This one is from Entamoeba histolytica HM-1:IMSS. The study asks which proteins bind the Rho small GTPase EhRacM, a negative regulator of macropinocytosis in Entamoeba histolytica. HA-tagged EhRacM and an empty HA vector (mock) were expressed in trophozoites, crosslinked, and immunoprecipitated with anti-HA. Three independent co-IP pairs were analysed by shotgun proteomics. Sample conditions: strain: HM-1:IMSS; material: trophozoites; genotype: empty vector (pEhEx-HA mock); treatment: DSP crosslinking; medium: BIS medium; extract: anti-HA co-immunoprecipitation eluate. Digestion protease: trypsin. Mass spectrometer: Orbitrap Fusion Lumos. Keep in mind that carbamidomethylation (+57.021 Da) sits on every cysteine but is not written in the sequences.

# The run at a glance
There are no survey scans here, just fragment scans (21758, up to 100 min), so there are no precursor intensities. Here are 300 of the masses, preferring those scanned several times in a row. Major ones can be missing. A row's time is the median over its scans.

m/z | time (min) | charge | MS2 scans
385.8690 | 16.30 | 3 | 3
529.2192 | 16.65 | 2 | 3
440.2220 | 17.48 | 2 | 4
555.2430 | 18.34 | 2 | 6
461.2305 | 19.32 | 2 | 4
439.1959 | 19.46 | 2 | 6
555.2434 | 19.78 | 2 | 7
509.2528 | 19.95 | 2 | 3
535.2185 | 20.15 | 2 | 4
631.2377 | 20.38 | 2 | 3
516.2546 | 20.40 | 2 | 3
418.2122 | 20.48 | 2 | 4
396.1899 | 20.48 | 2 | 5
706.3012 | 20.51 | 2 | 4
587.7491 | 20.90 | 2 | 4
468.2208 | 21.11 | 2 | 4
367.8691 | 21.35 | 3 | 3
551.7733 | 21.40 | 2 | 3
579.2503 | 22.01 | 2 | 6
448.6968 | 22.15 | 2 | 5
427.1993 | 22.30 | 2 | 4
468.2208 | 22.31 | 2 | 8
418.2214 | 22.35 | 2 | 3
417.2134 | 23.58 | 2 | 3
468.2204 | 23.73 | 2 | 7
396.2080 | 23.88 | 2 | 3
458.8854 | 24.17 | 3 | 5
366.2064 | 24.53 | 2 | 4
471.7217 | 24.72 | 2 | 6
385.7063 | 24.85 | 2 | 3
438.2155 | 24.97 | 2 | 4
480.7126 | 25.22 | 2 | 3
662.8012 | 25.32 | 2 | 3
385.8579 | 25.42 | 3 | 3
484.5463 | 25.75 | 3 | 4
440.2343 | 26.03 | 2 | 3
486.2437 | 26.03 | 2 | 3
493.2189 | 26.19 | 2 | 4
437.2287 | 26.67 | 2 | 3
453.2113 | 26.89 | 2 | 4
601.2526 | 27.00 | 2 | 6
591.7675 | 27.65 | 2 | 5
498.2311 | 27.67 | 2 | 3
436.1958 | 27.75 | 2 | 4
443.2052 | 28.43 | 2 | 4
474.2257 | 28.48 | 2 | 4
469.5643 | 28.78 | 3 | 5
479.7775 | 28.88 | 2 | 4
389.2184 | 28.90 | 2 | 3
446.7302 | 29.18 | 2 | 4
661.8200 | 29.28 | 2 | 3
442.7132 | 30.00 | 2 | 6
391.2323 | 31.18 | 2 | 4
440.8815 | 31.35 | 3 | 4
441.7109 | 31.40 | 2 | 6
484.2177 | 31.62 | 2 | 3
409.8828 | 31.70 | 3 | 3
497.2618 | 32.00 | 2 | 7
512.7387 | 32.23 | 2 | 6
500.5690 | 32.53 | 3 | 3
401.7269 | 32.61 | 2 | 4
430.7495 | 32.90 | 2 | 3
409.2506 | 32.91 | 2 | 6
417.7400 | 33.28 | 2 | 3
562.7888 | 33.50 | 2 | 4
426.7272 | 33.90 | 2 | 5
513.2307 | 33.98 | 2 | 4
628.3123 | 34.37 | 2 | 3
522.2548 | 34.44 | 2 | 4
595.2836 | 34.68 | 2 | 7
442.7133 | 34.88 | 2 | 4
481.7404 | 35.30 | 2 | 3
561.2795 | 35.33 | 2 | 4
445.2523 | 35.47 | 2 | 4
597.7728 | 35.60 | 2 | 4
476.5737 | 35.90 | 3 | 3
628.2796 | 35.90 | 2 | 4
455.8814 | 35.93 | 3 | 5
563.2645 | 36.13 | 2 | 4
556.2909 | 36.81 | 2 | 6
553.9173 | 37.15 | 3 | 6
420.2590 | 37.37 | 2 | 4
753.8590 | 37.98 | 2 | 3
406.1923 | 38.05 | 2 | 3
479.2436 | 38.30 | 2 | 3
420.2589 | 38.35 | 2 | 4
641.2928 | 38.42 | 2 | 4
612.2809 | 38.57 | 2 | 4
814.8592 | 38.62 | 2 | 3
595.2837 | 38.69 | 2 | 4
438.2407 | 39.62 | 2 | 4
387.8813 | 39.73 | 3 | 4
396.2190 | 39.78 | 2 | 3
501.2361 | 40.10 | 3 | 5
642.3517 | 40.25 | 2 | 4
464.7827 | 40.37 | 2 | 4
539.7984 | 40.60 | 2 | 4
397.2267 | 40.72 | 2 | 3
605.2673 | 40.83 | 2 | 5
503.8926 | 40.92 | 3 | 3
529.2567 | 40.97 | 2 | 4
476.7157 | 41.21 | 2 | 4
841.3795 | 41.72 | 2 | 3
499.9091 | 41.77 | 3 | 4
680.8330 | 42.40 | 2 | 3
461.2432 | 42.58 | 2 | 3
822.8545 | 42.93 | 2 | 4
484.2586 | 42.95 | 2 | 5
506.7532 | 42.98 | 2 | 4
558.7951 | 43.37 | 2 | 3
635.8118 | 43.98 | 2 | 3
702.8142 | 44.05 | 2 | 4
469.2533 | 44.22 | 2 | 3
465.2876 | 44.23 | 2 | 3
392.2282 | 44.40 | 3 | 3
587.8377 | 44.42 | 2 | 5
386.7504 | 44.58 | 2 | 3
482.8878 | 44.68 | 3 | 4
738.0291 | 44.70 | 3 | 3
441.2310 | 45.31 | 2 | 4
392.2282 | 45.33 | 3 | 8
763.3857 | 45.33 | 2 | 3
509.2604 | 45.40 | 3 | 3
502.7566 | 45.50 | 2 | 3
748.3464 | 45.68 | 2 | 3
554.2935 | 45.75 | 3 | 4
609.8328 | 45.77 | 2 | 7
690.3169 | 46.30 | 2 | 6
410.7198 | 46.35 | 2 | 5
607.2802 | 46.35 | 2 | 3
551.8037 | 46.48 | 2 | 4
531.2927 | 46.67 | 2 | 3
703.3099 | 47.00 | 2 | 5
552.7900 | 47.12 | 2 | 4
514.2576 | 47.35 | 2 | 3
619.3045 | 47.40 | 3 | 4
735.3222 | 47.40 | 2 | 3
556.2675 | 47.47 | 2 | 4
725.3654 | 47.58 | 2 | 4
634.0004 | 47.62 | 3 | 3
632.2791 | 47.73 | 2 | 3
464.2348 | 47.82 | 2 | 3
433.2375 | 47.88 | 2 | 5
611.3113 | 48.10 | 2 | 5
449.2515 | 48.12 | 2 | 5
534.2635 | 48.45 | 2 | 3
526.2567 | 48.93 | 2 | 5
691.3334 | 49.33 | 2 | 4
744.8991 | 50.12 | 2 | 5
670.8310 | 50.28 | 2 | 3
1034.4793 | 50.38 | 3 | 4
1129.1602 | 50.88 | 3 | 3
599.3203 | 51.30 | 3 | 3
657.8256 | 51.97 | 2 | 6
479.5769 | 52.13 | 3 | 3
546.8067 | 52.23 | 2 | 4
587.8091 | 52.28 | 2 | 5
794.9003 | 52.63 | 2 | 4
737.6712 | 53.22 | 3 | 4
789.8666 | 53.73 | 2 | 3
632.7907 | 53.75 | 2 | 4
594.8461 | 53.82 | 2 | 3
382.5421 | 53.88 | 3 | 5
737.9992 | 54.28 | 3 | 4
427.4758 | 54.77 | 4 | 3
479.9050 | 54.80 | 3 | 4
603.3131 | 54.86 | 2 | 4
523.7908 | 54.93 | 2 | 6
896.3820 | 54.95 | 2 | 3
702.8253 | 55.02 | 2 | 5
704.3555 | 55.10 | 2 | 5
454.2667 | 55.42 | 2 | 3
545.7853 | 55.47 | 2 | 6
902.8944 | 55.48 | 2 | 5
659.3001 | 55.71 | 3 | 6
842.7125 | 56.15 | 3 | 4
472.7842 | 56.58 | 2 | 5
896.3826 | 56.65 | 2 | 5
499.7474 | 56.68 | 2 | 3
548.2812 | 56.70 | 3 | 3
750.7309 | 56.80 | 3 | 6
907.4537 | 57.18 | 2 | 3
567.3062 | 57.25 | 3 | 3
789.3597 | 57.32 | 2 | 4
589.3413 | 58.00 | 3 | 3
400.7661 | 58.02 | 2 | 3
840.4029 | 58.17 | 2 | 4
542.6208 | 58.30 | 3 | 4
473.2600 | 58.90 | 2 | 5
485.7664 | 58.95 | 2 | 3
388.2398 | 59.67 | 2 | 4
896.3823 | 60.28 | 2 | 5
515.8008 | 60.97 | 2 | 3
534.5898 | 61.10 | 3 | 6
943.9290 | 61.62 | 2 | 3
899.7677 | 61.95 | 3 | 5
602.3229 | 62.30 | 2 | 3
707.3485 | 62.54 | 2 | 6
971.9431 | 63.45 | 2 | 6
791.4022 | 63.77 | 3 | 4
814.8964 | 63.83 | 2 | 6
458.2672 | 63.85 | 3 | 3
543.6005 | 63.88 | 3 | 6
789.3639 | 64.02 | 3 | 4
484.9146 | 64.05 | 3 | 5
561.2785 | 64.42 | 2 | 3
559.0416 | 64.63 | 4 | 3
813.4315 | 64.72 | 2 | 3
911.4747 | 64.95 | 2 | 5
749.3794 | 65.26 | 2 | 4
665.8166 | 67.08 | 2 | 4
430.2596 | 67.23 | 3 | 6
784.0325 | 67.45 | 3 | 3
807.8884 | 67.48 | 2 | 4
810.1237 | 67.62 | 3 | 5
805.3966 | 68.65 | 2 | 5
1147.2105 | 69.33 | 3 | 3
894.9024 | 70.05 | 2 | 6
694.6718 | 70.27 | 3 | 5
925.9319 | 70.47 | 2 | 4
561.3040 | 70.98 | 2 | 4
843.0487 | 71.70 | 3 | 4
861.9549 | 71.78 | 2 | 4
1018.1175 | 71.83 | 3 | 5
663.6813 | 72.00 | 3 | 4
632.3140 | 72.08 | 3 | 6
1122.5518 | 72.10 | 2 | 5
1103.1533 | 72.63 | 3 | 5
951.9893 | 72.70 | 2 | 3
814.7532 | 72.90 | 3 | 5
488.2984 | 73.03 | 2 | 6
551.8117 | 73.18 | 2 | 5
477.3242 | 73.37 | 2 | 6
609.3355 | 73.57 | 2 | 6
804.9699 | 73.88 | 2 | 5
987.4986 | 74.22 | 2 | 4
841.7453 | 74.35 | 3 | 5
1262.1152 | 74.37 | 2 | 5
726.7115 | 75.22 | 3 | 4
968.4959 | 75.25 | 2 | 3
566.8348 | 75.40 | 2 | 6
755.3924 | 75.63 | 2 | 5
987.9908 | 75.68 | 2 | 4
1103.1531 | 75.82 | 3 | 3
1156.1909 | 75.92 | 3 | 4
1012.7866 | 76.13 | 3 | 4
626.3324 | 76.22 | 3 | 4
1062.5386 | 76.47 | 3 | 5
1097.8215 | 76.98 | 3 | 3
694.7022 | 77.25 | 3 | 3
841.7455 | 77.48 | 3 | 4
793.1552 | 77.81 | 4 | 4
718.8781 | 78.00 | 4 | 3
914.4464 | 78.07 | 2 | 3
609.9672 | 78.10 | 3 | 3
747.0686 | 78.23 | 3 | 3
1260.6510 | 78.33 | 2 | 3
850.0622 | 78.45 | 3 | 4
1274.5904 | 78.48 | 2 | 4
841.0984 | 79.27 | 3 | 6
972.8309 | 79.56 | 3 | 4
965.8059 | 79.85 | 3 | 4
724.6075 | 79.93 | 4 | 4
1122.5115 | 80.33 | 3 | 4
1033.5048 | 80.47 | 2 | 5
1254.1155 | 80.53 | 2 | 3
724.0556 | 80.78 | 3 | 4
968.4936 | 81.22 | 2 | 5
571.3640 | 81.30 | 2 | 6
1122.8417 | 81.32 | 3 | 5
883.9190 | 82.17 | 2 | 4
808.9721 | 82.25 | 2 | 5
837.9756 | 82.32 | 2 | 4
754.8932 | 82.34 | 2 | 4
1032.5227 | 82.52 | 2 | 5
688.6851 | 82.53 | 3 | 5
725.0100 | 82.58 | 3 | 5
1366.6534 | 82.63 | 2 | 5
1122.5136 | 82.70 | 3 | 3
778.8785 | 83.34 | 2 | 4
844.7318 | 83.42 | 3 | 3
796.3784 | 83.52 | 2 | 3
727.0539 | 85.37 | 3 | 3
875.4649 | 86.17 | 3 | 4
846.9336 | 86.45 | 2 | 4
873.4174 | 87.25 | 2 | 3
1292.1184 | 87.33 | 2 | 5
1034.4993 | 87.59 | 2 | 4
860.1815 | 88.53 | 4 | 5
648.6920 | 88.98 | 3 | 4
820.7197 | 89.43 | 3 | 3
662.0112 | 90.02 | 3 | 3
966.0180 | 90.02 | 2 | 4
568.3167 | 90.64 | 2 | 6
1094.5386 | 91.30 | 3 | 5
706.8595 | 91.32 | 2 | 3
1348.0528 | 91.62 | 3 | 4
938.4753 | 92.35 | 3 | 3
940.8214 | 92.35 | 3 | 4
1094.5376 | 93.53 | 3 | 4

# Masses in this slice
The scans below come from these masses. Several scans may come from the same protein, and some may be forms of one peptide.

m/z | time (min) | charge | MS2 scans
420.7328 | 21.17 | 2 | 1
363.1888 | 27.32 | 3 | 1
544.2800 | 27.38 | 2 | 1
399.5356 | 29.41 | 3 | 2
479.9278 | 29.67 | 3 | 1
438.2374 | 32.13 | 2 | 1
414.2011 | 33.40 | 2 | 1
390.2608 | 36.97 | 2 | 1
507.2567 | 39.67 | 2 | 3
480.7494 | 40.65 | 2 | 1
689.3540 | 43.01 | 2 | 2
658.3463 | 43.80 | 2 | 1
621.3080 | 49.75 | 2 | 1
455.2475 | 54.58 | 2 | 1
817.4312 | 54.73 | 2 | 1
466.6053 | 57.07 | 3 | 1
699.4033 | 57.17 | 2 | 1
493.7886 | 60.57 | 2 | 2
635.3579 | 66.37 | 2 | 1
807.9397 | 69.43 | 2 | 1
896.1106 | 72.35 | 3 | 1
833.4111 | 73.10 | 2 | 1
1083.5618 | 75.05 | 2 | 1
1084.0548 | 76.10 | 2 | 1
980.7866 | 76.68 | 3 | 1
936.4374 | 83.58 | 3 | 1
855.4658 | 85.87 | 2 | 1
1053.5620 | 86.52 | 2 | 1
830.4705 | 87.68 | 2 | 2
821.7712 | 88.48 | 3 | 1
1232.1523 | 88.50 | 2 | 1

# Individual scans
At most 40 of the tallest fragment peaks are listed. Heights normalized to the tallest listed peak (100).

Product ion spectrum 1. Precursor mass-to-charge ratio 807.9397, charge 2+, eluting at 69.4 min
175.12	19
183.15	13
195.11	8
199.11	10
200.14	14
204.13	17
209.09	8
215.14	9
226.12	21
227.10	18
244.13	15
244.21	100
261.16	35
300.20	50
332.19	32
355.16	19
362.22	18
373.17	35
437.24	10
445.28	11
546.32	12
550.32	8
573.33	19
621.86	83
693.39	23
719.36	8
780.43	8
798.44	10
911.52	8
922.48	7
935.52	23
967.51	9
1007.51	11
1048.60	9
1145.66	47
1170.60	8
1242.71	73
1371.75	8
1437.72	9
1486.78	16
Putative peptide: KDEPPIEIFTIAGGK [confident]
Source protein: UDP-glucose:glycoprotein glucosyltransferase, putative (EHI_015280, C4M0W6)
Fragment annotation: y2 204.13, y3 261.16, y4 332.19, y5 445.28, y6 546.32, y7 693.39, y9 935.52, y10 1048.60, y11 1145.66, y11++ 573.33, y12 1242.71, y12++ 621.86, y13 1371.75, y14 1486.78, b2 244.13, b3 373.17, b8 922.48, b10 1170.60, b2-H2O 226.12, b2-NH3 227.10, b3-H2O 355.16, internal PP 195.11, internal TI 215.14, internal EPPI 437.24, internal PPIEI 550.32

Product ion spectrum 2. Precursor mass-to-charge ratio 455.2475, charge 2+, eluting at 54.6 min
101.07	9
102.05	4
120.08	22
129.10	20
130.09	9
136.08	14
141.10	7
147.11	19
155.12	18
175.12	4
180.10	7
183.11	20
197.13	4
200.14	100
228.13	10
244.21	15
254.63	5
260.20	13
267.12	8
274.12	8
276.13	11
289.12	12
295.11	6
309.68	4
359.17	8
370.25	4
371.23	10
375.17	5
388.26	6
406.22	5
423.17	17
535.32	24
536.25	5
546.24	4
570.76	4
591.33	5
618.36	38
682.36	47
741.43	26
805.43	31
Putative peptide: NIM(ox)FQLK [confident]
Source protein: UDP-glucose:glycoprotein glucosyltransferase, putative (EHI_015280, C4M0W6)
Fragment annotation: y1 147.11, y2 260.20, y3 388.26, y4 535.32, y5 682.36, b2 228.13, b3 375.17, y1-H2O 129.10, y1-NH3 130.09, y3-H2O 370.25, y3-NH3 371.23, y5-CH4SO 618.36, a2 200.14, internal M(ox)F-CO 267.12, internal FQ 276.13, internal M(ox)F 295.11, internal M(ox)FQ 423.17, internal IM(ox)FQ 536.25, Imm-Q 101.07, Imm-F 120.08

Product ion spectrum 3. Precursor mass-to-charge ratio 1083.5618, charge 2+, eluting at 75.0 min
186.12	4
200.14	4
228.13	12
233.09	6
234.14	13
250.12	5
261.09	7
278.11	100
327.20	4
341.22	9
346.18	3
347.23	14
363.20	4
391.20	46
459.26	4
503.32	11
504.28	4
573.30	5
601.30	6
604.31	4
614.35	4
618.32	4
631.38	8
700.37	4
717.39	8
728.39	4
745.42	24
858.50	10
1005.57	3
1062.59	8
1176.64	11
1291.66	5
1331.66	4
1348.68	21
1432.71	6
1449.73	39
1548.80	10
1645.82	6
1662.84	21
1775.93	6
Putative peptide: YNIINVTGDNGFINQGVLSK [confident]
Source protein: UDP-glucose:glycoprotein glucosyltransferase, putative (EHI_015280, C4M0W6)
Fragment annotation: y2 234.14, y3 347.23, y5 503.32, y6 631.38, y7 745.42, y8 858.50, y9 1005.57, y10 1062.59, y11 1176.64, y12 1291.66, y13 1348.68, y14 1449.73, y15 1548.80, y16 1662.84, y17 1775.93, b2 278.11, b3 391.20, b4 504.28, b5 618.32, b6 717.39, y6-NH3 614.35, y7-NH3 728.39, y13-NH3 1331.66, y14-NH3 1432.71, b2-NH3 261.09, b5-NH3 601.30, b6-NH3 700.37, a2 250.12, a3 363.20, internal NI-CO 200.14, internal NI 228.13, internal INV 327.20, internal NII 341.22

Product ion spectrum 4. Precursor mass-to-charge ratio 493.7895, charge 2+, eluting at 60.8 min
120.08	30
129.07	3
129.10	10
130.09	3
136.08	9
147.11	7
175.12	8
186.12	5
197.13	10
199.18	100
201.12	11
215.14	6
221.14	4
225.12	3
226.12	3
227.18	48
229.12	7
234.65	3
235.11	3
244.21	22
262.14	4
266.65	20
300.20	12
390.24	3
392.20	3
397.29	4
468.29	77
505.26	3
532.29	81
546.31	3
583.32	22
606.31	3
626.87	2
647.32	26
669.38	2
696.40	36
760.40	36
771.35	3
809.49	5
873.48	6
Putative peptide: LLIDPIM(ox)R [confident]
Source protein: UDP-glucose:glycoprotein glucosyltransferase, putative (EHI_015280, C4M0W6)
Fragment annotation: y1 175.12, y4 532.29, y4++ 266.65, y5 647.32, y6 760.40, y7 873.48, b2 227.18, y4-CH4SO 468.29, y4-CH4SO++ 234.65, y5-CH4SO 583.32, y6-CH4SO 696.40, y7-CH4SO 809.49, a2 199.18, internal ID-CO 201.12, internal ID 229.12

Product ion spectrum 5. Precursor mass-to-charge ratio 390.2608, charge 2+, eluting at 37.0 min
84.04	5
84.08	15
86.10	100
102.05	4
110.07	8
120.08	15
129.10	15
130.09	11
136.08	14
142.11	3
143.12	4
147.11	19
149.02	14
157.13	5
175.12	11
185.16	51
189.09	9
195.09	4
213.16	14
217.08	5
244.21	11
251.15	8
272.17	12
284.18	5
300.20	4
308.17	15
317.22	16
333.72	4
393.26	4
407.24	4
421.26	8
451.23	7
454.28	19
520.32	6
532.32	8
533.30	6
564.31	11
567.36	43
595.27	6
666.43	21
Putative peptide: LVLHGIK [confident]
Source protein: UDP-glucose:glycoprotein glucosyltransferase, putative (EHI_015280, C4M0W6)
Fragment annotation: y1 147.11, y3 317.22, y4 454.28, y5 567.36, y5++ 284.18, y6 666.43, y6++ 333.72, b2 213.16, b5 520.32, y1-H2O 129.10, y1-NH3 130.09, a2 185.16, internal HG 195.09, internal LH 251.15, internal LHG 308.17, internal VLHG 407.24, internal LHGI 421.26, Imm-K-NH3 84.08, Imm-L/I 86.10, Imm-H 110.07

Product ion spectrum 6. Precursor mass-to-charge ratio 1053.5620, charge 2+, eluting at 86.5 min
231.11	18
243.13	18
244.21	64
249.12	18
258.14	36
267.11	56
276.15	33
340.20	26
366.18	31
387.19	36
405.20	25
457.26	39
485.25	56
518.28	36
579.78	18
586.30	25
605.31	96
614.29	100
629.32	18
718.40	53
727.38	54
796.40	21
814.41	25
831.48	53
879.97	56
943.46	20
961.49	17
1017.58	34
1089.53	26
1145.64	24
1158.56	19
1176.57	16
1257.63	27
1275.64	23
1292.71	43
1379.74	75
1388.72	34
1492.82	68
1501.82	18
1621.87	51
Putative peptide: FTVHELSFQSVLLSLEEK [confident]
Source protein: UDP-glucose:glycoprotein glucosyltransferase, putative (EHI_015280, C4M0W6)
Fragment annotation: y2 276.15, y3 405.20, y4 518.28, y5 605.31, y6 718.40, y7 831.48, y9 1017.58, y10 1145.64, y11 1292.71, y12 1379.74, y13 1492.82, y14 1621.87, y15++ 879.97, b2 249.12, b4 485.25, b5 614.29, b6 727.38, b7 814.41, b9 1089.53, b10 1176.57, b11 1275.64, b12 1388.72, b13 1501.82, y2-H2O 258.14, y3-H2O 387.19, b2-H2O 231.11, b7-H2O 796.40, b8-H2O 943.46, b10-H2O 1158.56, b10-H2O++ 579.78, b11-H2O 1257.63, b11-H2O++ 629.32, a4 457.26, a5 586.30, internal EL 243.13, internal HE 267.11, internal VHE 366.18

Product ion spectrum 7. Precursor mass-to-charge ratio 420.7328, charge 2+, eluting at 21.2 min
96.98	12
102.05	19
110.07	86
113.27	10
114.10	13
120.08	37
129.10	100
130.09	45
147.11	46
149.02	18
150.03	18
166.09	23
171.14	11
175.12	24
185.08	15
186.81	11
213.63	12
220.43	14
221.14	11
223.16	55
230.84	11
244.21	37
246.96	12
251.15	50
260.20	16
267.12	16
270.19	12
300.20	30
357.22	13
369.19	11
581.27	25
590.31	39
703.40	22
Putative peptide: HLSENLK [probable]
Source protein: UDP-glucose:glycoprotein glucosyltransferase, putative (EHI_015280, C4M0W6)
Fragment annotation: y1 147.11, y2 260.20, y5 590.31, y6 703.40, b2 251.15, b5 581.27, y1-H2O 129.10, y1-NH3 130.09, a2 223.16, Imm-E 102.05, Imm-H 110.07

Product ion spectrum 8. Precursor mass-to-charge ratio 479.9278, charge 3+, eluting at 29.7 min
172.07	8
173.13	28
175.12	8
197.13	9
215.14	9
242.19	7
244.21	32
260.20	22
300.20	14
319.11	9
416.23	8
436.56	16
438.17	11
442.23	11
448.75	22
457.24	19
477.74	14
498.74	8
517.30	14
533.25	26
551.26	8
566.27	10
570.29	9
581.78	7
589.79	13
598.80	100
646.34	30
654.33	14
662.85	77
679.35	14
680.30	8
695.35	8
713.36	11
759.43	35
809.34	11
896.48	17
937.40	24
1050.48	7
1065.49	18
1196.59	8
Putative peptide: IKGNEHLEEQIK [confident]
Source protein: UDP-glucose:glycoprotein glucosyltransferase, putative (EHI_015280, C4M0W6)
Fragment annotation: y2 260.20, y4 517.30, y5 646.34, y6 759.43, y7 896.48, y7++ 448.75, y9++ 570.29, y10 1196.59, y10++ 598.80, y11++ 662.85, y11+++ 442.23, b2 242.19, b6 679.35, b10++ 589.79, y11-NH3++ 654.33, internal GN 172.07, internal GNEH 438.17

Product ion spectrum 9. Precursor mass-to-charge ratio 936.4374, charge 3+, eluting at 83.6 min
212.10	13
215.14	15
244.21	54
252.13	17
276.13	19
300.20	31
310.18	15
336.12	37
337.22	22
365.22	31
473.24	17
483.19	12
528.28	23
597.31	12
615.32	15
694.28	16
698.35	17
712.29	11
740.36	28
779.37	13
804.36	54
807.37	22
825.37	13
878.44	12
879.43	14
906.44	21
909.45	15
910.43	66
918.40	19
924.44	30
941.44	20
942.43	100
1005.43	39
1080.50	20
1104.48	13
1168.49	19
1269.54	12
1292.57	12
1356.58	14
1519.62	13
Putative peptide: DGYFQTLVPPGIYSTYSNPSM(ox)YYK [confident]
Source protein: UDP-glucose:glycoprotein glucosyltransferase, putative (EHI_015280, C4M0W6)
Fragment annotation: y2 310.18, y3 473.24, y6 804.36, y7 918.40, y8 1005.43, y9 1168.49, y10 1269.54, y11 1356.58, y12 1519.62, y16++ 942.43, b3 336.12, b4 483.19, b6 712.29, b7 825.37, b8 924.44, y6-CH4SO 740.36, y8-CH4SO 941.44, y11-CH4SO 1292.57, y16-CH4SO++ 910.43, b6-H2O 694.28, b7-H2O 807.37, b8-H2O 906.44, internal NP 212.10, internal TL 215.14, internal PPG 252.13, internal FQ 276.13, internal PPGI 365.22, internal PPGIY 528.28, internal PPGIYS 615.32

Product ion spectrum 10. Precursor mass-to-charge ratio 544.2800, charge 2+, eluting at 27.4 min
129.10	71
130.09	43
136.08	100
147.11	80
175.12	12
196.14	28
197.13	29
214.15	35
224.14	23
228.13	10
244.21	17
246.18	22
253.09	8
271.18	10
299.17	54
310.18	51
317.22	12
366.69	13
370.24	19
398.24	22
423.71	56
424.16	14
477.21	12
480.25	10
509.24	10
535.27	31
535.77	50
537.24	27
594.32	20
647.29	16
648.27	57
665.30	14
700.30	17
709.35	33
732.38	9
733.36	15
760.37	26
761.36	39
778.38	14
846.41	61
Putative peptide: QLHDGNIYK [confident]
Source protein: UDP-glucose:glycoprotein glucosyltransferase, putative (EHI_015280, C4M0W6)
Fragment annotation: y1 147.11, y2 310.18, y5 594.32, y6 709.35, y7 846.41, y7++ 423.71, y8++ 480.25, b6 665.30, b7 778.38, y1-H2O 129.10, y1-NH3 130.09, b2-H2O 224.14, b4-NH3 477.21, b6-H2O 647.29, b6-NH3 648.27, b7-H2O 760.37, b7-NH3 761.36, a2 214.15, precursor-H2O++ 535.27, precursor-NH3++ 535.77, internal NI 228.13, internal HD 253.09, internal HDGN 424.16, Imm-Y 136.08

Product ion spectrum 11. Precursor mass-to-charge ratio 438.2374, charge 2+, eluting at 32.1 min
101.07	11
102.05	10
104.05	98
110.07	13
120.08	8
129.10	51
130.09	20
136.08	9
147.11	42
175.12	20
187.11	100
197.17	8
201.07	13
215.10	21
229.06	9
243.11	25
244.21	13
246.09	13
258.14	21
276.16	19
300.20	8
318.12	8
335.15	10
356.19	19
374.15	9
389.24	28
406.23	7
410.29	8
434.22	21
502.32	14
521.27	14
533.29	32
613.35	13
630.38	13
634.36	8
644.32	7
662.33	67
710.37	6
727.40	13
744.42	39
Putative peptide: MNQIIEK [confident]
Source protein: UDP-glucose:glycoprotein glucosyltransferase, putative (EHI_015280, C4M0W6)
Fragment annotation: y1 147.11, y2 276.16, y3 389.24, y4 502.32, y5 630.38, y6 744.42, b2 246.09, b3 374.15, y1-H2O 129.10, y1-NH3 130.09, y2-H2O 258.14, y5-NH3 613.35, y6-NH3 727.40, b2-NH3 229.06, internal NQ 243.11, internal NQI 356.19, Imm-Q 101.07, Imm-E 102.05, Imm-M 104.05

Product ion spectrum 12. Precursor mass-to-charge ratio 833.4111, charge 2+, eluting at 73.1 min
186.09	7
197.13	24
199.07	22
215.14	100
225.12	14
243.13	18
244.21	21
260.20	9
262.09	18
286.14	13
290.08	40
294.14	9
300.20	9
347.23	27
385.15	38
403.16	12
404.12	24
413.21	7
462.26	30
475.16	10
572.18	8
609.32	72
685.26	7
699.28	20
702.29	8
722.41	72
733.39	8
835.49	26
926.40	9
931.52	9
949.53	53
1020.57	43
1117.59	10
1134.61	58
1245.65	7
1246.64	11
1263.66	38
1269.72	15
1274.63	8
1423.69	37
Putative peptide: EICENANIIFDSIK [confident]
Source protein: UDP-glucose:glycoprotein glucosyltransferase, putative (EHI_015280, C4M0W6)
Fragment annotation: y2 260.20, y3 347.23, y4 462.26, y5 609.32, y6 722.41, y7 835.49, y8 949.53, y9 1020.57, y10 1134.61, y11 1263.66, y12 1423.69, b2 243.13, b3 403.16, y8-H2O 931.52, y10-NH3 1117.59, y11-H2O 1245.65, y11-NH3 1246.64, b2-H2O 225.12, b3-H2O 385.15, b6-H2O 699.28, b8-H2O 926.40, a2 215.14, internal NA 186.09, internal CE-CO 262.09, internal CE 290.08, internal CEN 404.12, internal NANI 413.21, internal CENA 475.16

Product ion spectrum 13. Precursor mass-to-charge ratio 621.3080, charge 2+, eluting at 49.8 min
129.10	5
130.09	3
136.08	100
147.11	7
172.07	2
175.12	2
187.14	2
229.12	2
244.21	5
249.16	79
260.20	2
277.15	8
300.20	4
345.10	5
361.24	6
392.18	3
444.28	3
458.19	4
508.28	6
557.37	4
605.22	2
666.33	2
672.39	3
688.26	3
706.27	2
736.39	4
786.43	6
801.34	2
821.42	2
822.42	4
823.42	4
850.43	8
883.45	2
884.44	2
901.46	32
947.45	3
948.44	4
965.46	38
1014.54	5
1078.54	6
Putative peptide: YIDNDLM(ox)TIK [confident]
Source protein: UDP-glucose:glycoprotein glucosyltransferase, putative (EHI_015280, C4M0W6)
Fragment annotation: y1 147.11, y2 260.20, y3 361.24, y4 508.28, y6 736.39, y7 850.43, y8 965.46, y9 1078.54, b2 277.15, b3 392.18, y1-H2O 129.10, y1-NH3 130.09, y4-CH4SO 444.28, y5-CH4SO 557.37, y6-CH4SO 672.39, y7-CH4SO 786.43, y8-CH4SO 901.46, y8-H2O 947.45, y8-NH3 948.44, y9-CH4SO 1014.54, a2 249.16, internal ID 229.12, internal DND 345.10, internal IDND 458.19, Imm-Y 136.08

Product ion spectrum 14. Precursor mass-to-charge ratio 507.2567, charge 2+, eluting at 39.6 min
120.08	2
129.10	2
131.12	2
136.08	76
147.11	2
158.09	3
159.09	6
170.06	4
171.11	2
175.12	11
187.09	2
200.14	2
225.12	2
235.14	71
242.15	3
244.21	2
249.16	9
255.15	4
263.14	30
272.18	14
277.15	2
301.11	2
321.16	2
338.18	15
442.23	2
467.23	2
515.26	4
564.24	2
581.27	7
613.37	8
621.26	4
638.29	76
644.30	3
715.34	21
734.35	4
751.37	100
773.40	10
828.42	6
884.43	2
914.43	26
Putative peptide: VYIGNEYR [confident]
Source protein: UDP-glucose:glycoprotein glucosyltransferase, putative (EHI_015280, C4M0W6)
Fragment annotation: y1 175.12, y2 338.18, y3 467.23, y4 581.27, y5 638.29, y6 751.37, y7 914.43, b2 263.14, y1-NH3 158.09, y2-NH3 321.16, y4-NH3 564.24, y5-NH3 621.26, y6-NH3 734.35, a2 235.14, internal IG 171.11, internal YI-CO 249.16, internal YI 277.15, internal GNE 301.11, Imm-Y 136.08
Likely also present: WIAENPER (2+), giving y4 515.26, y5 644.30, y6 715.34, y7 828.42

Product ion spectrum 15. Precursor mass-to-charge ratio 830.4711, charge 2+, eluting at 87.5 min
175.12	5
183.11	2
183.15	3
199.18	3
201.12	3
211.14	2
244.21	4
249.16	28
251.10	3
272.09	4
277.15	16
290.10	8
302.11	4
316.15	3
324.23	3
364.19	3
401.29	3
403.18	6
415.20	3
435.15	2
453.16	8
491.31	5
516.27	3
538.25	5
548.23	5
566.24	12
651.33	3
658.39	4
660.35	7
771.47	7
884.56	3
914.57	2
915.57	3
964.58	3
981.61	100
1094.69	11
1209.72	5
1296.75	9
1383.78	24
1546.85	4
Putative peptide: IYSSDIPILQELIR [confident]
Source protein: UDP-glucose:glycoprotein glucosyltransferase, putative (EHI_015280, C4M0W6)
Fragment annotation: y1 175.12, y3 401.29, y5 658.39, y6 771.47, y7 884.56, y8 981.61, y8++ 491.31, y9 1094.69, y10 1209.72, y11 1296.75, y12 1383.78, y13 1546.85, b2 277.15, b3 364.19, b5 566.24, y8-NH3 964.58, b5-H2O 548.23, a2 249.16, a5 538.25, internal IP-CO 183.15, internal IP 211.14, internal YS 251.10, internal SSD-H2O 272.09, internal SSD 290.10, internal SDI 316.15, internal IPI 324.23, internal SSDI 403.18, internal YSSD 453.16

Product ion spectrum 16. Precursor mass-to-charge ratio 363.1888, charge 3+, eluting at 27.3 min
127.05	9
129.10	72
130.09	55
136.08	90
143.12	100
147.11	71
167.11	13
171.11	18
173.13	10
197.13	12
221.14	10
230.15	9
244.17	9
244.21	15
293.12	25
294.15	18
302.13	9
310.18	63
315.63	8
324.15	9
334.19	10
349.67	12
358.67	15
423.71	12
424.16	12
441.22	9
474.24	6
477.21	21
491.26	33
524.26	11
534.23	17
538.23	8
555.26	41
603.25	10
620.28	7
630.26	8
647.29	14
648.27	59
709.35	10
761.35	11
Same neutral mass as scan 10, in a different charge state and at about the same time. Recurring here: scan 10's y1, y2, y6 and y7++.
Putative peptide: QLHDGNIYK [confident]
Source protein: UDP-glucose:glycoprotein glucosyltransferase, putative (EHI_015280, C4M0W6)
Fragment annotation: y1 147.11, y2 310.18, y6 709.35, y7++ 423.71, y1-H2O 129.10, y1-NH3 130.09, b4-NH3 477.21, b5-NH3 534.23, b6-H2O 647.29, b6-NH3 648.27, b6-H2O++ 324.15, b7-NH3 761.35, internal HDGN 424.16, Imm-Y 136.08

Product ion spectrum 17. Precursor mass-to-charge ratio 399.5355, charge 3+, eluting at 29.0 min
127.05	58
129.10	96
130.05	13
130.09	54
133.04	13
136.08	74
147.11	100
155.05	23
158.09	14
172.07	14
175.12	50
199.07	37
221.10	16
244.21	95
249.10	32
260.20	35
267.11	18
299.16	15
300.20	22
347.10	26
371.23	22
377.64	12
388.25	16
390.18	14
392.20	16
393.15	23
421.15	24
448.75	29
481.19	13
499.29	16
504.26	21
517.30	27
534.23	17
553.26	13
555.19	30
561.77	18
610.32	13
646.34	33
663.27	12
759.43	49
Relative to scan 8, the neutral mass is about 241.18 Da lighter. Recurring here: scan 8's y2, y4, y5, y6 and y7++.
Putative peptide: GNEHLEEQIK [confident]
Source protein: UDP-glucose:glycoprotein glucosyltransferase, putative (EHI_015280, C4M0W6)
Fragment annotation: y1 147.11, y2 260.20, y3 388.25, y4 517.30, y5 646.34, y6 759.43, y7++ 448.75, b2 172.07, y1-H2O 129.10, y1-NH3 130.09, y3-NH3 371.23, y4-H2O 499.29, y8-H2O++ 504.26, y9-NH3++ 561.77, b2-NH3 155.05, b4-NH3 421.15, b5-NH3 534.23, b6-NH3 663.27, internal EH-H2O 249.10, internal EH 267.11

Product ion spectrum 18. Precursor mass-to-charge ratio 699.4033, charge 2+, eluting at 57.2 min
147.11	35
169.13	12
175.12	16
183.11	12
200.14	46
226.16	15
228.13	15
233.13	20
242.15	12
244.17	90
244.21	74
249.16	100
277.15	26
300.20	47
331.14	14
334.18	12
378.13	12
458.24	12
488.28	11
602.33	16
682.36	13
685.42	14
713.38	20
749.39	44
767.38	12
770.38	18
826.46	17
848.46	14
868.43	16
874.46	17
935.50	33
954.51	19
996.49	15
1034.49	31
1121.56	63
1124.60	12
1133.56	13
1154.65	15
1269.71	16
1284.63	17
Putative peptide: KDQDLIIQSLPK [probable]
Source protein: UDP-glucose:glycoprotein glucosyltransferase, putative (EHI_015280, C4M0W6)
Fragment annotation: y1 147.11, y2 244.17, y6 685.42, y11 1269.71, b6 713.38, b7 826.46, b10 1154.65, y2-H2O 226.16

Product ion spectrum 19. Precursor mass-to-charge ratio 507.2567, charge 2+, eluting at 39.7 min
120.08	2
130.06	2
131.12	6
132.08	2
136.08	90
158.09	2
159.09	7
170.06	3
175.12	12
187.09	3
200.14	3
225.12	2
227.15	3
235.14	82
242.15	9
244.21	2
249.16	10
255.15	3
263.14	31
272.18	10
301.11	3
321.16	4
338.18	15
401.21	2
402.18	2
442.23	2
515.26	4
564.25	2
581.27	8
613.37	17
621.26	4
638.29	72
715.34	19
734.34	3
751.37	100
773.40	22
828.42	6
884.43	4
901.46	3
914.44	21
The same precursor as scan 14 and at about the same time. Shared peaks include that scan's b2, y1, y2, y4, y5, y6 and y7.
Putative peptide: VYIGNEYR [confident]
Source protein: UDP-glucose:glycoprotein glucosyltransferase, putative (EHI_015280, C4M0W6)
Fragment annotation: y1 175.12, y2 338.18, y4 581.27, y5 638.29, y6 751.37, y7 914.44, b2 263.14, y1-NH3 158.09, y2-NH3 321.16, y4-NH3 564.25, y5-NH3 621.26, y6-NH3 734.34, a2 235.14, internal GNE 301.11, Imm-Y 136.08
Likely also present: WIAENPER (2+), giving y3 401.21, y4 515.26, y6 715.34, y7 828.42

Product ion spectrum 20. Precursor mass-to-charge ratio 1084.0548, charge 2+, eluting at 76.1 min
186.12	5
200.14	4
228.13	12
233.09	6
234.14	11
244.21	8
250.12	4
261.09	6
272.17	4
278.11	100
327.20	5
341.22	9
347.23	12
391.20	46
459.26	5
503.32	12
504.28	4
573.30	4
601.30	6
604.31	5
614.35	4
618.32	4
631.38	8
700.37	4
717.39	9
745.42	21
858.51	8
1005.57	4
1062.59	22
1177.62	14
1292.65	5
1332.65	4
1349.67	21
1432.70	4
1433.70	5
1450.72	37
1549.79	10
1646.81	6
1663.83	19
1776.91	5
Against scan 3, this peptide measures about 0.99 Da heavier. Shared peaks include scan 3's y2, y3, y5, y6, y7, y8, y9 and y10. Shifted by that mass: that scan's y11 to 1177.62, y12 to 1292.65, y13 to 1349.67, y14 to 1450.72, y15 to 1549.79.
Putative peptide: YNIINVTGDN(deam)GFINQGVLSK [confident]
Source protein: UDP-glucose:glycoprotein glucosyltransferase, putative (EHI_015280, C4M0W6)
Fragment annotation: y2 234.14, y3 347.23, y5 503.32, y6 631.38, y7 745.42, y8 858.51, y9 1005.57, y10 1062.59, y11 1177.62, y12 1292.65, y13 1349.67, y14 1450.72, y15 1549.79, y16 1663.83, y17 1776.91, b2 278.11, b3 391.20, b4 504.28, b5 618.32, b6 717.39, y6-NH3 614.35, y13-NH3 1332.65, y14-H2O 1432.70, y14-NH3 1433.70, b2-NH3 261.09, b5-NH3 601.30, b6-NH3 700.37, a2 250.12, internal NI-CO 200.14, internal NI 228.13, internal INV 327.20, internal NII 341.22

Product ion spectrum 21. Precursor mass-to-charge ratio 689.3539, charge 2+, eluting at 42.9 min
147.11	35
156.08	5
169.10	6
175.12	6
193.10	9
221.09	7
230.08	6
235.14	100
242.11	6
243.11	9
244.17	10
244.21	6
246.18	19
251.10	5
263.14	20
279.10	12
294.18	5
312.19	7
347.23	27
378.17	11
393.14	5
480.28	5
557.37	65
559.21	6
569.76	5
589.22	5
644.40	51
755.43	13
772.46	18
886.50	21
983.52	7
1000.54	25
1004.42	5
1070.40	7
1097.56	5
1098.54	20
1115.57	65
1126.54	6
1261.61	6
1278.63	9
Putative peptide: VYDNNQSPLTVK [confident]
Source protein: UDP-glucose:glycoprotein glucosyltransferase, putative (EHI_015280, C4M0W6)
Fragment annotation: y1 147.11, y2 246.18, y3 347.23, y5 557.37, y6 644.40, y7 772.46, y8 886.50, y9 1000.54, y10 1115.57, y11 1278.63, b2 263.14, b3 378.17, y7-NH3 755.43, y9-NH3 983.52, y10-H2O 1097.56, y10-NH3 1098.54, y11-NH3 1261.61, b5-NH3 589.22, a2 235.14, internal DN 230.08, internal NQ 243.11, internal YD-CO 251.10, internal YD 279.10, internal PLT-H2O 294.18, internal PLT 312.19, internal YDN 393.14

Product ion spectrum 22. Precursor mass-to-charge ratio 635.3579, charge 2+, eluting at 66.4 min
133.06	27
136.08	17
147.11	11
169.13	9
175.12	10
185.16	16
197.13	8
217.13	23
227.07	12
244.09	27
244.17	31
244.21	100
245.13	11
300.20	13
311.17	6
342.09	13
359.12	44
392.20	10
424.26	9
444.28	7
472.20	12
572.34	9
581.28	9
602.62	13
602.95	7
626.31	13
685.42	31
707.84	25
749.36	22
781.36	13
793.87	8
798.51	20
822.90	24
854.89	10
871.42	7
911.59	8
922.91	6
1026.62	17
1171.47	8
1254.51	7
Compared with scan 18, the neutral mass is about 128.09 Da lighter. The peaks in common include scan 18's y1, y2 and y6.
Putative peptide: DQDLIIQSLPK [confident]
Source protein: UDP-glucose:glycoprotein glucosyltransferase, putative (EHI_015280, C4M0W6)
Fragment annotation: y1 147.11, y2 244.17, y4 444.28, y5 572.34, y6 685.42, y7 798.51, y8 911.59, y9 1026.62, b2 244.09, b3 359.12, b4 472.20, b2-NH3 227.07, b3-NH3 342.09

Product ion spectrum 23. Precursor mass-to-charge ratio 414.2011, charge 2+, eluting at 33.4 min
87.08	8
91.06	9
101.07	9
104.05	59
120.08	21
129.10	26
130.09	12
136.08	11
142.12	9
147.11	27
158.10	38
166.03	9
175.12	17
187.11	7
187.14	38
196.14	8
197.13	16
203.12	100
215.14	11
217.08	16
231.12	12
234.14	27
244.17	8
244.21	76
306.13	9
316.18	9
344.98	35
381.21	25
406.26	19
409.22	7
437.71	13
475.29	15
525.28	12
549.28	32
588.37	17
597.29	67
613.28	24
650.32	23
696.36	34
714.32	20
Putative peptide: MVSEFSK [confident]
Source protein: UDP-glucose:glycoprotein glucosyltransferase, putative (EHI_015280, C4M0W6)
Fragment annotation: y1 147.11, y2 234.14, y3 381.21, y5 597.29, y6 696.36, b2 231.12, y1-H2O 129.10, y1-NH3 130.09, a2 203.12, internal VS 187.11, internal SE 217.08, Imm-M 104.05, Imm-F 120.08

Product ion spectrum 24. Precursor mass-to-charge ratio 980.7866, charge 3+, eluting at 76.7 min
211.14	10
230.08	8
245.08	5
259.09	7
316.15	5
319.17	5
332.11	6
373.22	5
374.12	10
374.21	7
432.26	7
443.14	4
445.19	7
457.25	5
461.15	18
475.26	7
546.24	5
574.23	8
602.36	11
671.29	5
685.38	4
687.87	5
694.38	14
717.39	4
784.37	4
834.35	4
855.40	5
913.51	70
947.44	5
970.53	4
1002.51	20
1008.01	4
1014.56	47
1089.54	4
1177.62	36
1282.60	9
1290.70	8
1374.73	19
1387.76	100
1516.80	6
Putative peptide: GGDFPCEYYYSNIPFKPIFNNNQR [probable]
Source protein: UDP-glucose:glycoprotein glucosyltransferase, putative (EHI_015280, C4M0W6)
Fragment annotation: y8 1002.51, y11 1374.73, y11++ 687.87, y16++ 1008.01, y17++ 1089.54, y20++ 1282.60, b3 230.08
Likely also present: ISDEEPLYTPVDAVLSGR (2+), giving b3 316.15, y3 319.17, y4 432.26, b4 445.19, b5 574.23, y6 602.36, b6 671.29, y7 717.39, b7 784.37, y9 913.51, b8 947.44, y10 1014.56, y11 1177.62, y12 1290.70, y13 1387.76, y14 1516.80

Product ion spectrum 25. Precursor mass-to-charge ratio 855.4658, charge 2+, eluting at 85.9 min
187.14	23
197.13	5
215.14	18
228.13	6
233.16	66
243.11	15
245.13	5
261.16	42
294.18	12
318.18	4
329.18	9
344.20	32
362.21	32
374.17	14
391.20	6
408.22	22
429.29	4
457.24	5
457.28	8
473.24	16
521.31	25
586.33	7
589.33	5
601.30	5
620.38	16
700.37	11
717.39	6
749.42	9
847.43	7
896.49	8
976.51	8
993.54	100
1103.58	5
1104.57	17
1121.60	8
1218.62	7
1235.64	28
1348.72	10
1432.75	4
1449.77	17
Putative peptide: FITLNQPFEVLNFK [confident]
Source protein: UDP-glucose:glycoprotein glucosyltransferase, putative (EHI_015280, C4M0W6)
Fragment annotation: y2 294.18, y3 408.22, y4 521.31, y5 620.38, y6 749.42, y7 896.49, y8 993.54, y9 1121.60, y10 1235.64, y11 1348.72, y12 1449.77, b2 261.16, b3 362.21, b5 589.33, b6 717.39, y3-NH3 391.20, y8-NH3 976.51, y9-H2O 1103.58, y9-NH3 1104.57, y10-NH3 1218.62, y12-NH3 1432.75, b3-H2O 344.20, b4-H2O 457.28, b6-NH3 700.37, a2 233.16, internal IT-CO 187.14, internal IT-H2O 197.13, internal IT 215.14, internal LN 228.13, internal NQ 243.11, internal PF 245.13, internal TLN 329.18, internal PFE 374.17, internal TLNQ 457.24, internal PFEV 473.24

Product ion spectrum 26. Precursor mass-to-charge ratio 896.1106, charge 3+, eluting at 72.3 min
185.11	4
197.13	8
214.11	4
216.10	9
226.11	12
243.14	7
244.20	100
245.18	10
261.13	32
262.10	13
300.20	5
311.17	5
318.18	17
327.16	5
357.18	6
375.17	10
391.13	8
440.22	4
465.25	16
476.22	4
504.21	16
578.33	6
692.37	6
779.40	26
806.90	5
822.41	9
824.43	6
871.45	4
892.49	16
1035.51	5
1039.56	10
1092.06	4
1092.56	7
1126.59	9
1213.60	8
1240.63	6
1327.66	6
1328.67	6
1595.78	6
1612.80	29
Putative peptide: IM(ox)NELNTNKPSTSNSFISNLFGNK [confident]
Source protein: UDP-glucose:glycoprotein glucosyltransferase, putative (EHI_015280, C4M0W6)
Fragment annotation: y3 318.18, y4 465.25, y5 578.33, y6 692.37, y7 779.40, y8 892.49, y9 1039.56, y10 1126.59, y11 1240.63, y12 1327.66, y15 1612.80, y15++ 806.90, y19++ 1035.51, y20++ 1092.06, b3 375.17, b4 504.21, y15-NH3 1595.78, b2-CH4SO 197.13, b4-CH4SO 440.22, internal NT 216.10, internal NEL 357.18, internal M(ox)NE 391.13, y20++ isotope 1092.56, y12 isotope 1328.67

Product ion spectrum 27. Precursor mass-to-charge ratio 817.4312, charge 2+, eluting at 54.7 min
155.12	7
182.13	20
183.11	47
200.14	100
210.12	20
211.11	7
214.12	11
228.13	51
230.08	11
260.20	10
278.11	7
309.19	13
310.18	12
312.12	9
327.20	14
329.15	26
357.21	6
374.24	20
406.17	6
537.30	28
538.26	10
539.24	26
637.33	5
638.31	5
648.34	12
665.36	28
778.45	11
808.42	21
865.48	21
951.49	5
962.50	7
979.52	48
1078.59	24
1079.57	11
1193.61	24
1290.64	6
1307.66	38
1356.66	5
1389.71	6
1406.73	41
Putative peptide: QVVNDVNSIQYNIK [confident]
Source protein: UDP-glucose:glycoprotein glucosyltransferase, putative (EHI_015280, C4M0W6)
Fragment annotation: y2 260.20, y3 374.24, y4 537.30, y5 665.36, y6 778.45, y7 865.48, y8 979.52, y9 1078.59, y10 1193.61, y11 1307.66, y12 1406.73, b2 228.13, b3 327.20, y3-NH3 357.21, y5-NH3 648.34, y8-NH3 962.50, y11-NH3 1290.64, y12-NH3 1389.71, b2-H2O 210.12, b2-NH3 211.11, b3-H2O 309.19, b3-NH3 310.18, b5-H2O 538.26, b5-NH3 539.24, b6-H2O 637.33, b6-NH3 638.31, b9-H2O 951.49, b12-H2O 1356.66, a2 200.14, precursor-H2O++ 808.42, internal VN 214.12, internal ND 230.08, internal YN 278.11, internal VND 329.15, internal QYN 406.17

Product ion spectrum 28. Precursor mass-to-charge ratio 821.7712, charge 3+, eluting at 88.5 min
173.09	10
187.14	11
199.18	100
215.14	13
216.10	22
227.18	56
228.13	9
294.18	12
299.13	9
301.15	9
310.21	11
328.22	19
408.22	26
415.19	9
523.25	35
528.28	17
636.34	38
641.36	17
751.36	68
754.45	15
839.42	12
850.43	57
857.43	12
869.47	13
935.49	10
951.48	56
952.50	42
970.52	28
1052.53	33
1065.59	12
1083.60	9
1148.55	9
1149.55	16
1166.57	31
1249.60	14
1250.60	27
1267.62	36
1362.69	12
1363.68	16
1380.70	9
Putative peptide: IITAQNIDTLLTNTTVDIDNFK [confident]
Source protein: UDP-glucose:glycoprotein glucosyltransferase, putative (EHI_015280, C4M0W6)
Fragment annotation: y2 294.18, y3 408.22, y4 523.25, y5 636.34, y6 751.36, y7 850.43, y8 951.48, y9 1052.53, y10 1166.57, y11 1267.62, y12 1380.70, b2 227.18, b3 328.22, b6 641.36, b7 754.45, b8 869.47, b9 970.52, b10 1083.60, y10-H2O 1148.55, y10-NH3 1149.55, y11-H2O 1249.60, y11-NH3 1250.60, y12-H2O 1362.69, y12-NH3 1363.68, b3-H2O 310.21, b10-H2O 1065.59, a2 199.18, internal TA 173.09, internal IT-CO 187.14, internal IT 215.14, internal TN 216.10, internal NI 228.13, internal TAQ 301.15, internal TAQN 415.19

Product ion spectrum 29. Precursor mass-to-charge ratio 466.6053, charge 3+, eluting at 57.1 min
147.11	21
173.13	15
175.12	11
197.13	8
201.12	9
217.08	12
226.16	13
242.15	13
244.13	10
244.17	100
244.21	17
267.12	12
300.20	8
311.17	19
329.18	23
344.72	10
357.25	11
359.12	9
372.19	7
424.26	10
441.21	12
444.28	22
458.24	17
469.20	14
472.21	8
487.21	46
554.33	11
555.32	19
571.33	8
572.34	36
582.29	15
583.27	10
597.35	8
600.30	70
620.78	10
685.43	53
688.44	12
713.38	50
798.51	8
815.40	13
Same neutral mass as scan 18, at another charge and at about the same time. Recurring here: scan 18's b6, y1, y2 and y6.
Putative peptide: KDQDLIIQSLPK [confident]
Source protein: UDP-glucose:glycoprotein glucosyltransferase, putative (EHI_015280, C4M0W6)
Fragment annotation: y1 147.11, y2 244.17, y3 357.25, y4 444.28, y5 572.34, y6 685.43, y7 798.51, b2 244.13, b3 372.19, b4 487.21, b5 600.30, b6 713.38, y2-H2O 226.16, y5-H2O 554.33, y5-NH3 555.32, b4-H2O 469.20, b5-H2O 582.29, b5-NH3 583.27, internal SL-CO 173.13, internal SL 201.12, internal IQ 242.15, internal IQS-H2O 311.17, internal IQS 329.18, internal DQD 359.12, internal DQDL 472.21

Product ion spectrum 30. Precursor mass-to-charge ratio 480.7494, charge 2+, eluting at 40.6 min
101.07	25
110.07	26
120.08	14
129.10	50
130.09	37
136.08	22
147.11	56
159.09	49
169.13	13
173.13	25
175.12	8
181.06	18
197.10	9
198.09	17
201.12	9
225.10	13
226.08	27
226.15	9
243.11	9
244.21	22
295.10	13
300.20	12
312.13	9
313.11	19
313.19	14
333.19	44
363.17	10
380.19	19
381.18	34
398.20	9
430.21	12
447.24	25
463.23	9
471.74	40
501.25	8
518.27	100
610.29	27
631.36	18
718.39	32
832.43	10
Putative peptide: QNSIANWK [confident]
Source protein: UDP-glucose:glycoprotein glucosyltransferase, putative (EHI_015280, C4M0W6)
Fragment annotation: y1 147.11, y2 333.19, y3 447.24, y4 518.27, y5 631.36, y6 718.39, y7 832.43, b2 243.11, y1-H2O 129.10, y1-NH3 130.09, y3-NH3 430.21, y4-NH3 501.25, b2-H2O 225.10, b2-NH3 226.08, b3-H2O 312.13, b3-NH3 313.11, b6-H2O 610.29, a1 101.07, precursor-H2O++ 471.74, internal SI-CO 173.13, internal SI 201.12, Imm-W 159.09

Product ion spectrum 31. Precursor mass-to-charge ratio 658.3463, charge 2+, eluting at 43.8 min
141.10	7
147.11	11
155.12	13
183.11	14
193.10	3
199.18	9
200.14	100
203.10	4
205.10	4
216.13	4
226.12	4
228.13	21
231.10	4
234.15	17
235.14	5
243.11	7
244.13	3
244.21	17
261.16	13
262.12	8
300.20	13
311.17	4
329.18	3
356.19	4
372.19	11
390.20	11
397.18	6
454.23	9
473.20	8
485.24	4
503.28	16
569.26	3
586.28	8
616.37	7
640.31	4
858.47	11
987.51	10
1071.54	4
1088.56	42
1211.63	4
Putative peptide: NITENQIIENK [confident]
Source protein: UDP-glucose:glycoprotein glucosyltransferase, putative (EHI_015280, C4M0W6)
Fragment annotation: y1 147.11, y2 261.16, y3 390.20, y4 503.28, y5 616.37, y7 858.47, y8 987.51, y9 1088.56, b2 228.13, b3 329.18, y2-NH3 244.13, y3-H2O 372.19, y9-NH3 1071.54, b3-H2O 311.17, a2 200.14, internal TE-CO 203.10, internal TE 231.10, internal NQ 243.11, internal NQI 356.19, internal TENQ 473.20, internal ENQI 485.24

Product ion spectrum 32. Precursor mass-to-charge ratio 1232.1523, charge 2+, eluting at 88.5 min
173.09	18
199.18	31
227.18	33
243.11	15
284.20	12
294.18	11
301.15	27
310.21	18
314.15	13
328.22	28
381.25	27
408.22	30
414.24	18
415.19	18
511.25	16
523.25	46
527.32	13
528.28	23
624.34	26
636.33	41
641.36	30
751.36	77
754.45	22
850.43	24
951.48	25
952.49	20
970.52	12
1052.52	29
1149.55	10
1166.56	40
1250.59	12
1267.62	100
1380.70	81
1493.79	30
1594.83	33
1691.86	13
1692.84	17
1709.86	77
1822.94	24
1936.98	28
The same neutral mass as scan 28, in a different charge state and at about the same time. Recurring here: that scan's y5, y6, y7, y8, y9, y10, y11 and y12.
Putative peptide: IITAQNIDTLLTNTTVDIDNFK [confident]
Source protein: UDP-glucose:glycoprotein glucosyltransferase, putative (EHI_015280, C4M0W6)
Fragment annotation: y2 294.18, y3 408.22, y4 523.25, y5 636.33, y6 751.36, y7 850.43, y8 951.48, y9 1052.52, y10 1166.56, y11 1267.62, y12 1380.70, y13 1493.79, y14 1594.83, y15 1709.86, y16 1822.94, y17 1936.98, b2 227.18, b3 328.22, b5 527.32, b6 641.36, b7 754.45, b9 970.52, y10-NH3 1149.55, y11-NH3 1250.59, y15-H2O 1691.86, y15-NH3 1692.84, b3-H2O 310.21, b4-H2O 381.25, b6-NH3 624.34, a2 199.18, internal TA 173.09, internal QN 243.11, internal TAQ 301.15, internal AQN 314.15, internal ITAQ 414.24, internal TAQN 415.19

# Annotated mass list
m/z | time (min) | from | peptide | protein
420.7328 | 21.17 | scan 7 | HLSENLK | UDP-glucose:glycoprotein glucosyltransferase, putative (C4M0W6)
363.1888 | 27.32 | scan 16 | QLHDGNIYK | UDP-glucose:glycoprotein glucosyltransferase, putative (C4M0W6)
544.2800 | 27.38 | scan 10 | QLHDGNIYK | UDP-glucose:glycoprotein glucosyltransferase, putative (C4M0W6)
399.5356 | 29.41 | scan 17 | GNEHLEEQIK | UDP-glucose:glycoprotein glucosyltransferase, putative (C4M0W6)
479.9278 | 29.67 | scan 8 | IKGNEHLEEQIK | UDP-glucose:glycoprotein glucosyltransferase, putative (C4M0W6)
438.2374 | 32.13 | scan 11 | MNQIIEK | UDP-glucose:glycoprotein glucosyltransferase, putative (C4M0W6)
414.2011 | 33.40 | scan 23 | MVSEFSK | UDP-glucose:glycoprotein glucosyltransferase, putative (C4M0W6)
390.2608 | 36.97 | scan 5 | LVLHGIK | UDP-glucose:glycoprotein glucosyltransferase, putative (C4M0W6)
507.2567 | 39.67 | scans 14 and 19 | VYIGNEYR | UDP-glucose:glycoprotein glucosyltransferase, putative (C4M0W6)
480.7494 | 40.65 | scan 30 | QNSIANWK | UDP-glucose:glycoprotein glucosyltransferase, putative (C4M0W6)
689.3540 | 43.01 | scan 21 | VYDNNQSPLTVK | UDP-glucose:glycoprotein glucosyltransferase, putative (C4M0W6)
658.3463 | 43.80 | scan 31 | NITENQIIENK | UDP-glucose:glycoprotein glucosyltransferase, putative (C4M0W6)
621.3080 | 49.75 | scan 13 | YIDNDLM(ox)TIK | UDP-glucose:glycoprotein glucosyltransferase, putative (C4M0W6)
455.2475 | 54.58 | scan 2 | NIM(ox)FQLK | UDP-glucose:glycoprotein glucosyltransferase, putative (C4M0W6)
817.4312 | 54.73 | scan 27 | QVVNDVNSIQYNIK | UDP-glucose:glycoprotein glucosyltransferase, putative (C4M0W6)
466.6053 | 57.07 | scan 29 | KDQDLIIQSLPK | UDP-glucose:glycoprotein glucosyltransferase, putative (C4M0W6)
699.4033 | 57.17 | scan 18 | KDQDLIIQSLPK | UDP-glucose:glycoprotein glucosyltransferase, putative (C4M0W6)
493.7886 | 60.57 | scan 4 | LLIDPIM(ox)R | UDP-glucose:glycoprotein glucosyltransferase, putative (C4M0W6)
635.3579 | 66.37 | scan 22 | DQDLIIQSLPK | UDP-glucose:glycoprotein glucosyltransferase, putative (C4M0W6)
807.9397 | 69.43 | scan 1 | KDEPPIEIFTIAGGK | UDP-glucose:glycoprotein glucosyltransferase, putative (C4M0W6)
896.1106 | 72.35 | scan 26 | IM(ox)NELNTNKPSTSNSFISNLFGNK | UDP-glucose:glycoprotein glucosyltransferase, putative (C4M0W6)
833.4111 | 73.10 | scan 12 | EICENANIIFDSIK | UDP-glucose:glycoprotein glucosyltransferase, putative (C4M0W6)
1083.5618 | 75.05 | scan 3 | YNIINVTGDNGFINQGVLSK | UDP-glucose:glycoprotein glucosyltransferase, putative (C4M0W6)
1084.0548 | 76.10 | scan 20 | YNIINVTGDN(deam)GFINQGVLSK | UDP-glucose:glycoprotein glucosyltransferase, putative (C4M0W6)
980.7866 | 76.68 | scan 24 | GGDFPCEYYYSNIPFKPIFNNNQR | UDP-glucose:glycoprotein glucosyltransferase, putative (C4M0W6)
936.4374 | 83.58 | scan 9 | DGYFQTLVPPGIYSTYSNPSM(ox)YYK | UDP-glucose:glycoprotein glucosyltransferase, putative (C4M0W6)
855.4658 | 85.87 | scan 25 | FITLNQPFEVLNFK | UDP-glucose:glycoprotein glucosyltransferase, putative (C4M0W6)
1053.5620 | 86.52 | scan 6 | FTVHELSFQSVLLSLEEK | UDP-glucose:glycoprotein glucosyltransferase, putative (C4M0W6)
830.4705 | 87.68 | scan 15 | IYSSDIPILQELIR | UDP-glucose:glycoprotein glucosyltransferase, putative (C4M0W6)
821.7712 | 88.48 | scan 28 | IITAQNIDTLLTNTTVDIDNFK | UDP-glucose:glycoprotein glucosyltransferase, putative (C4M0W6)
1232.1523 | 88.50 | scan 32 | IITAQNIDTLLTNTTVDIDNFK | UDP-glucose:glycoprotein glucosyltransferase, putative (C4M0W6)

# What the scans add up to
- Scans 1, 2, 3, 4, 5, 6, 7, 8, 9, 10, 11, 12, 13, 14, 15, 16, 17, 18, 19, 20, 21, 22, 23, 24, 25, 26, 27, 28, 29, 30, 31 and 32: 27 peptides of UDP-glucose:glycoprotein glucosyltransferase, putative (EHI_015280, C4M0W6). These scans cover residues 529-549, 552-560, 571-588, 614-620, 638-648, 668-707, 732-765, 798-862, 886-969 and 972-1010 of its 1281 residues.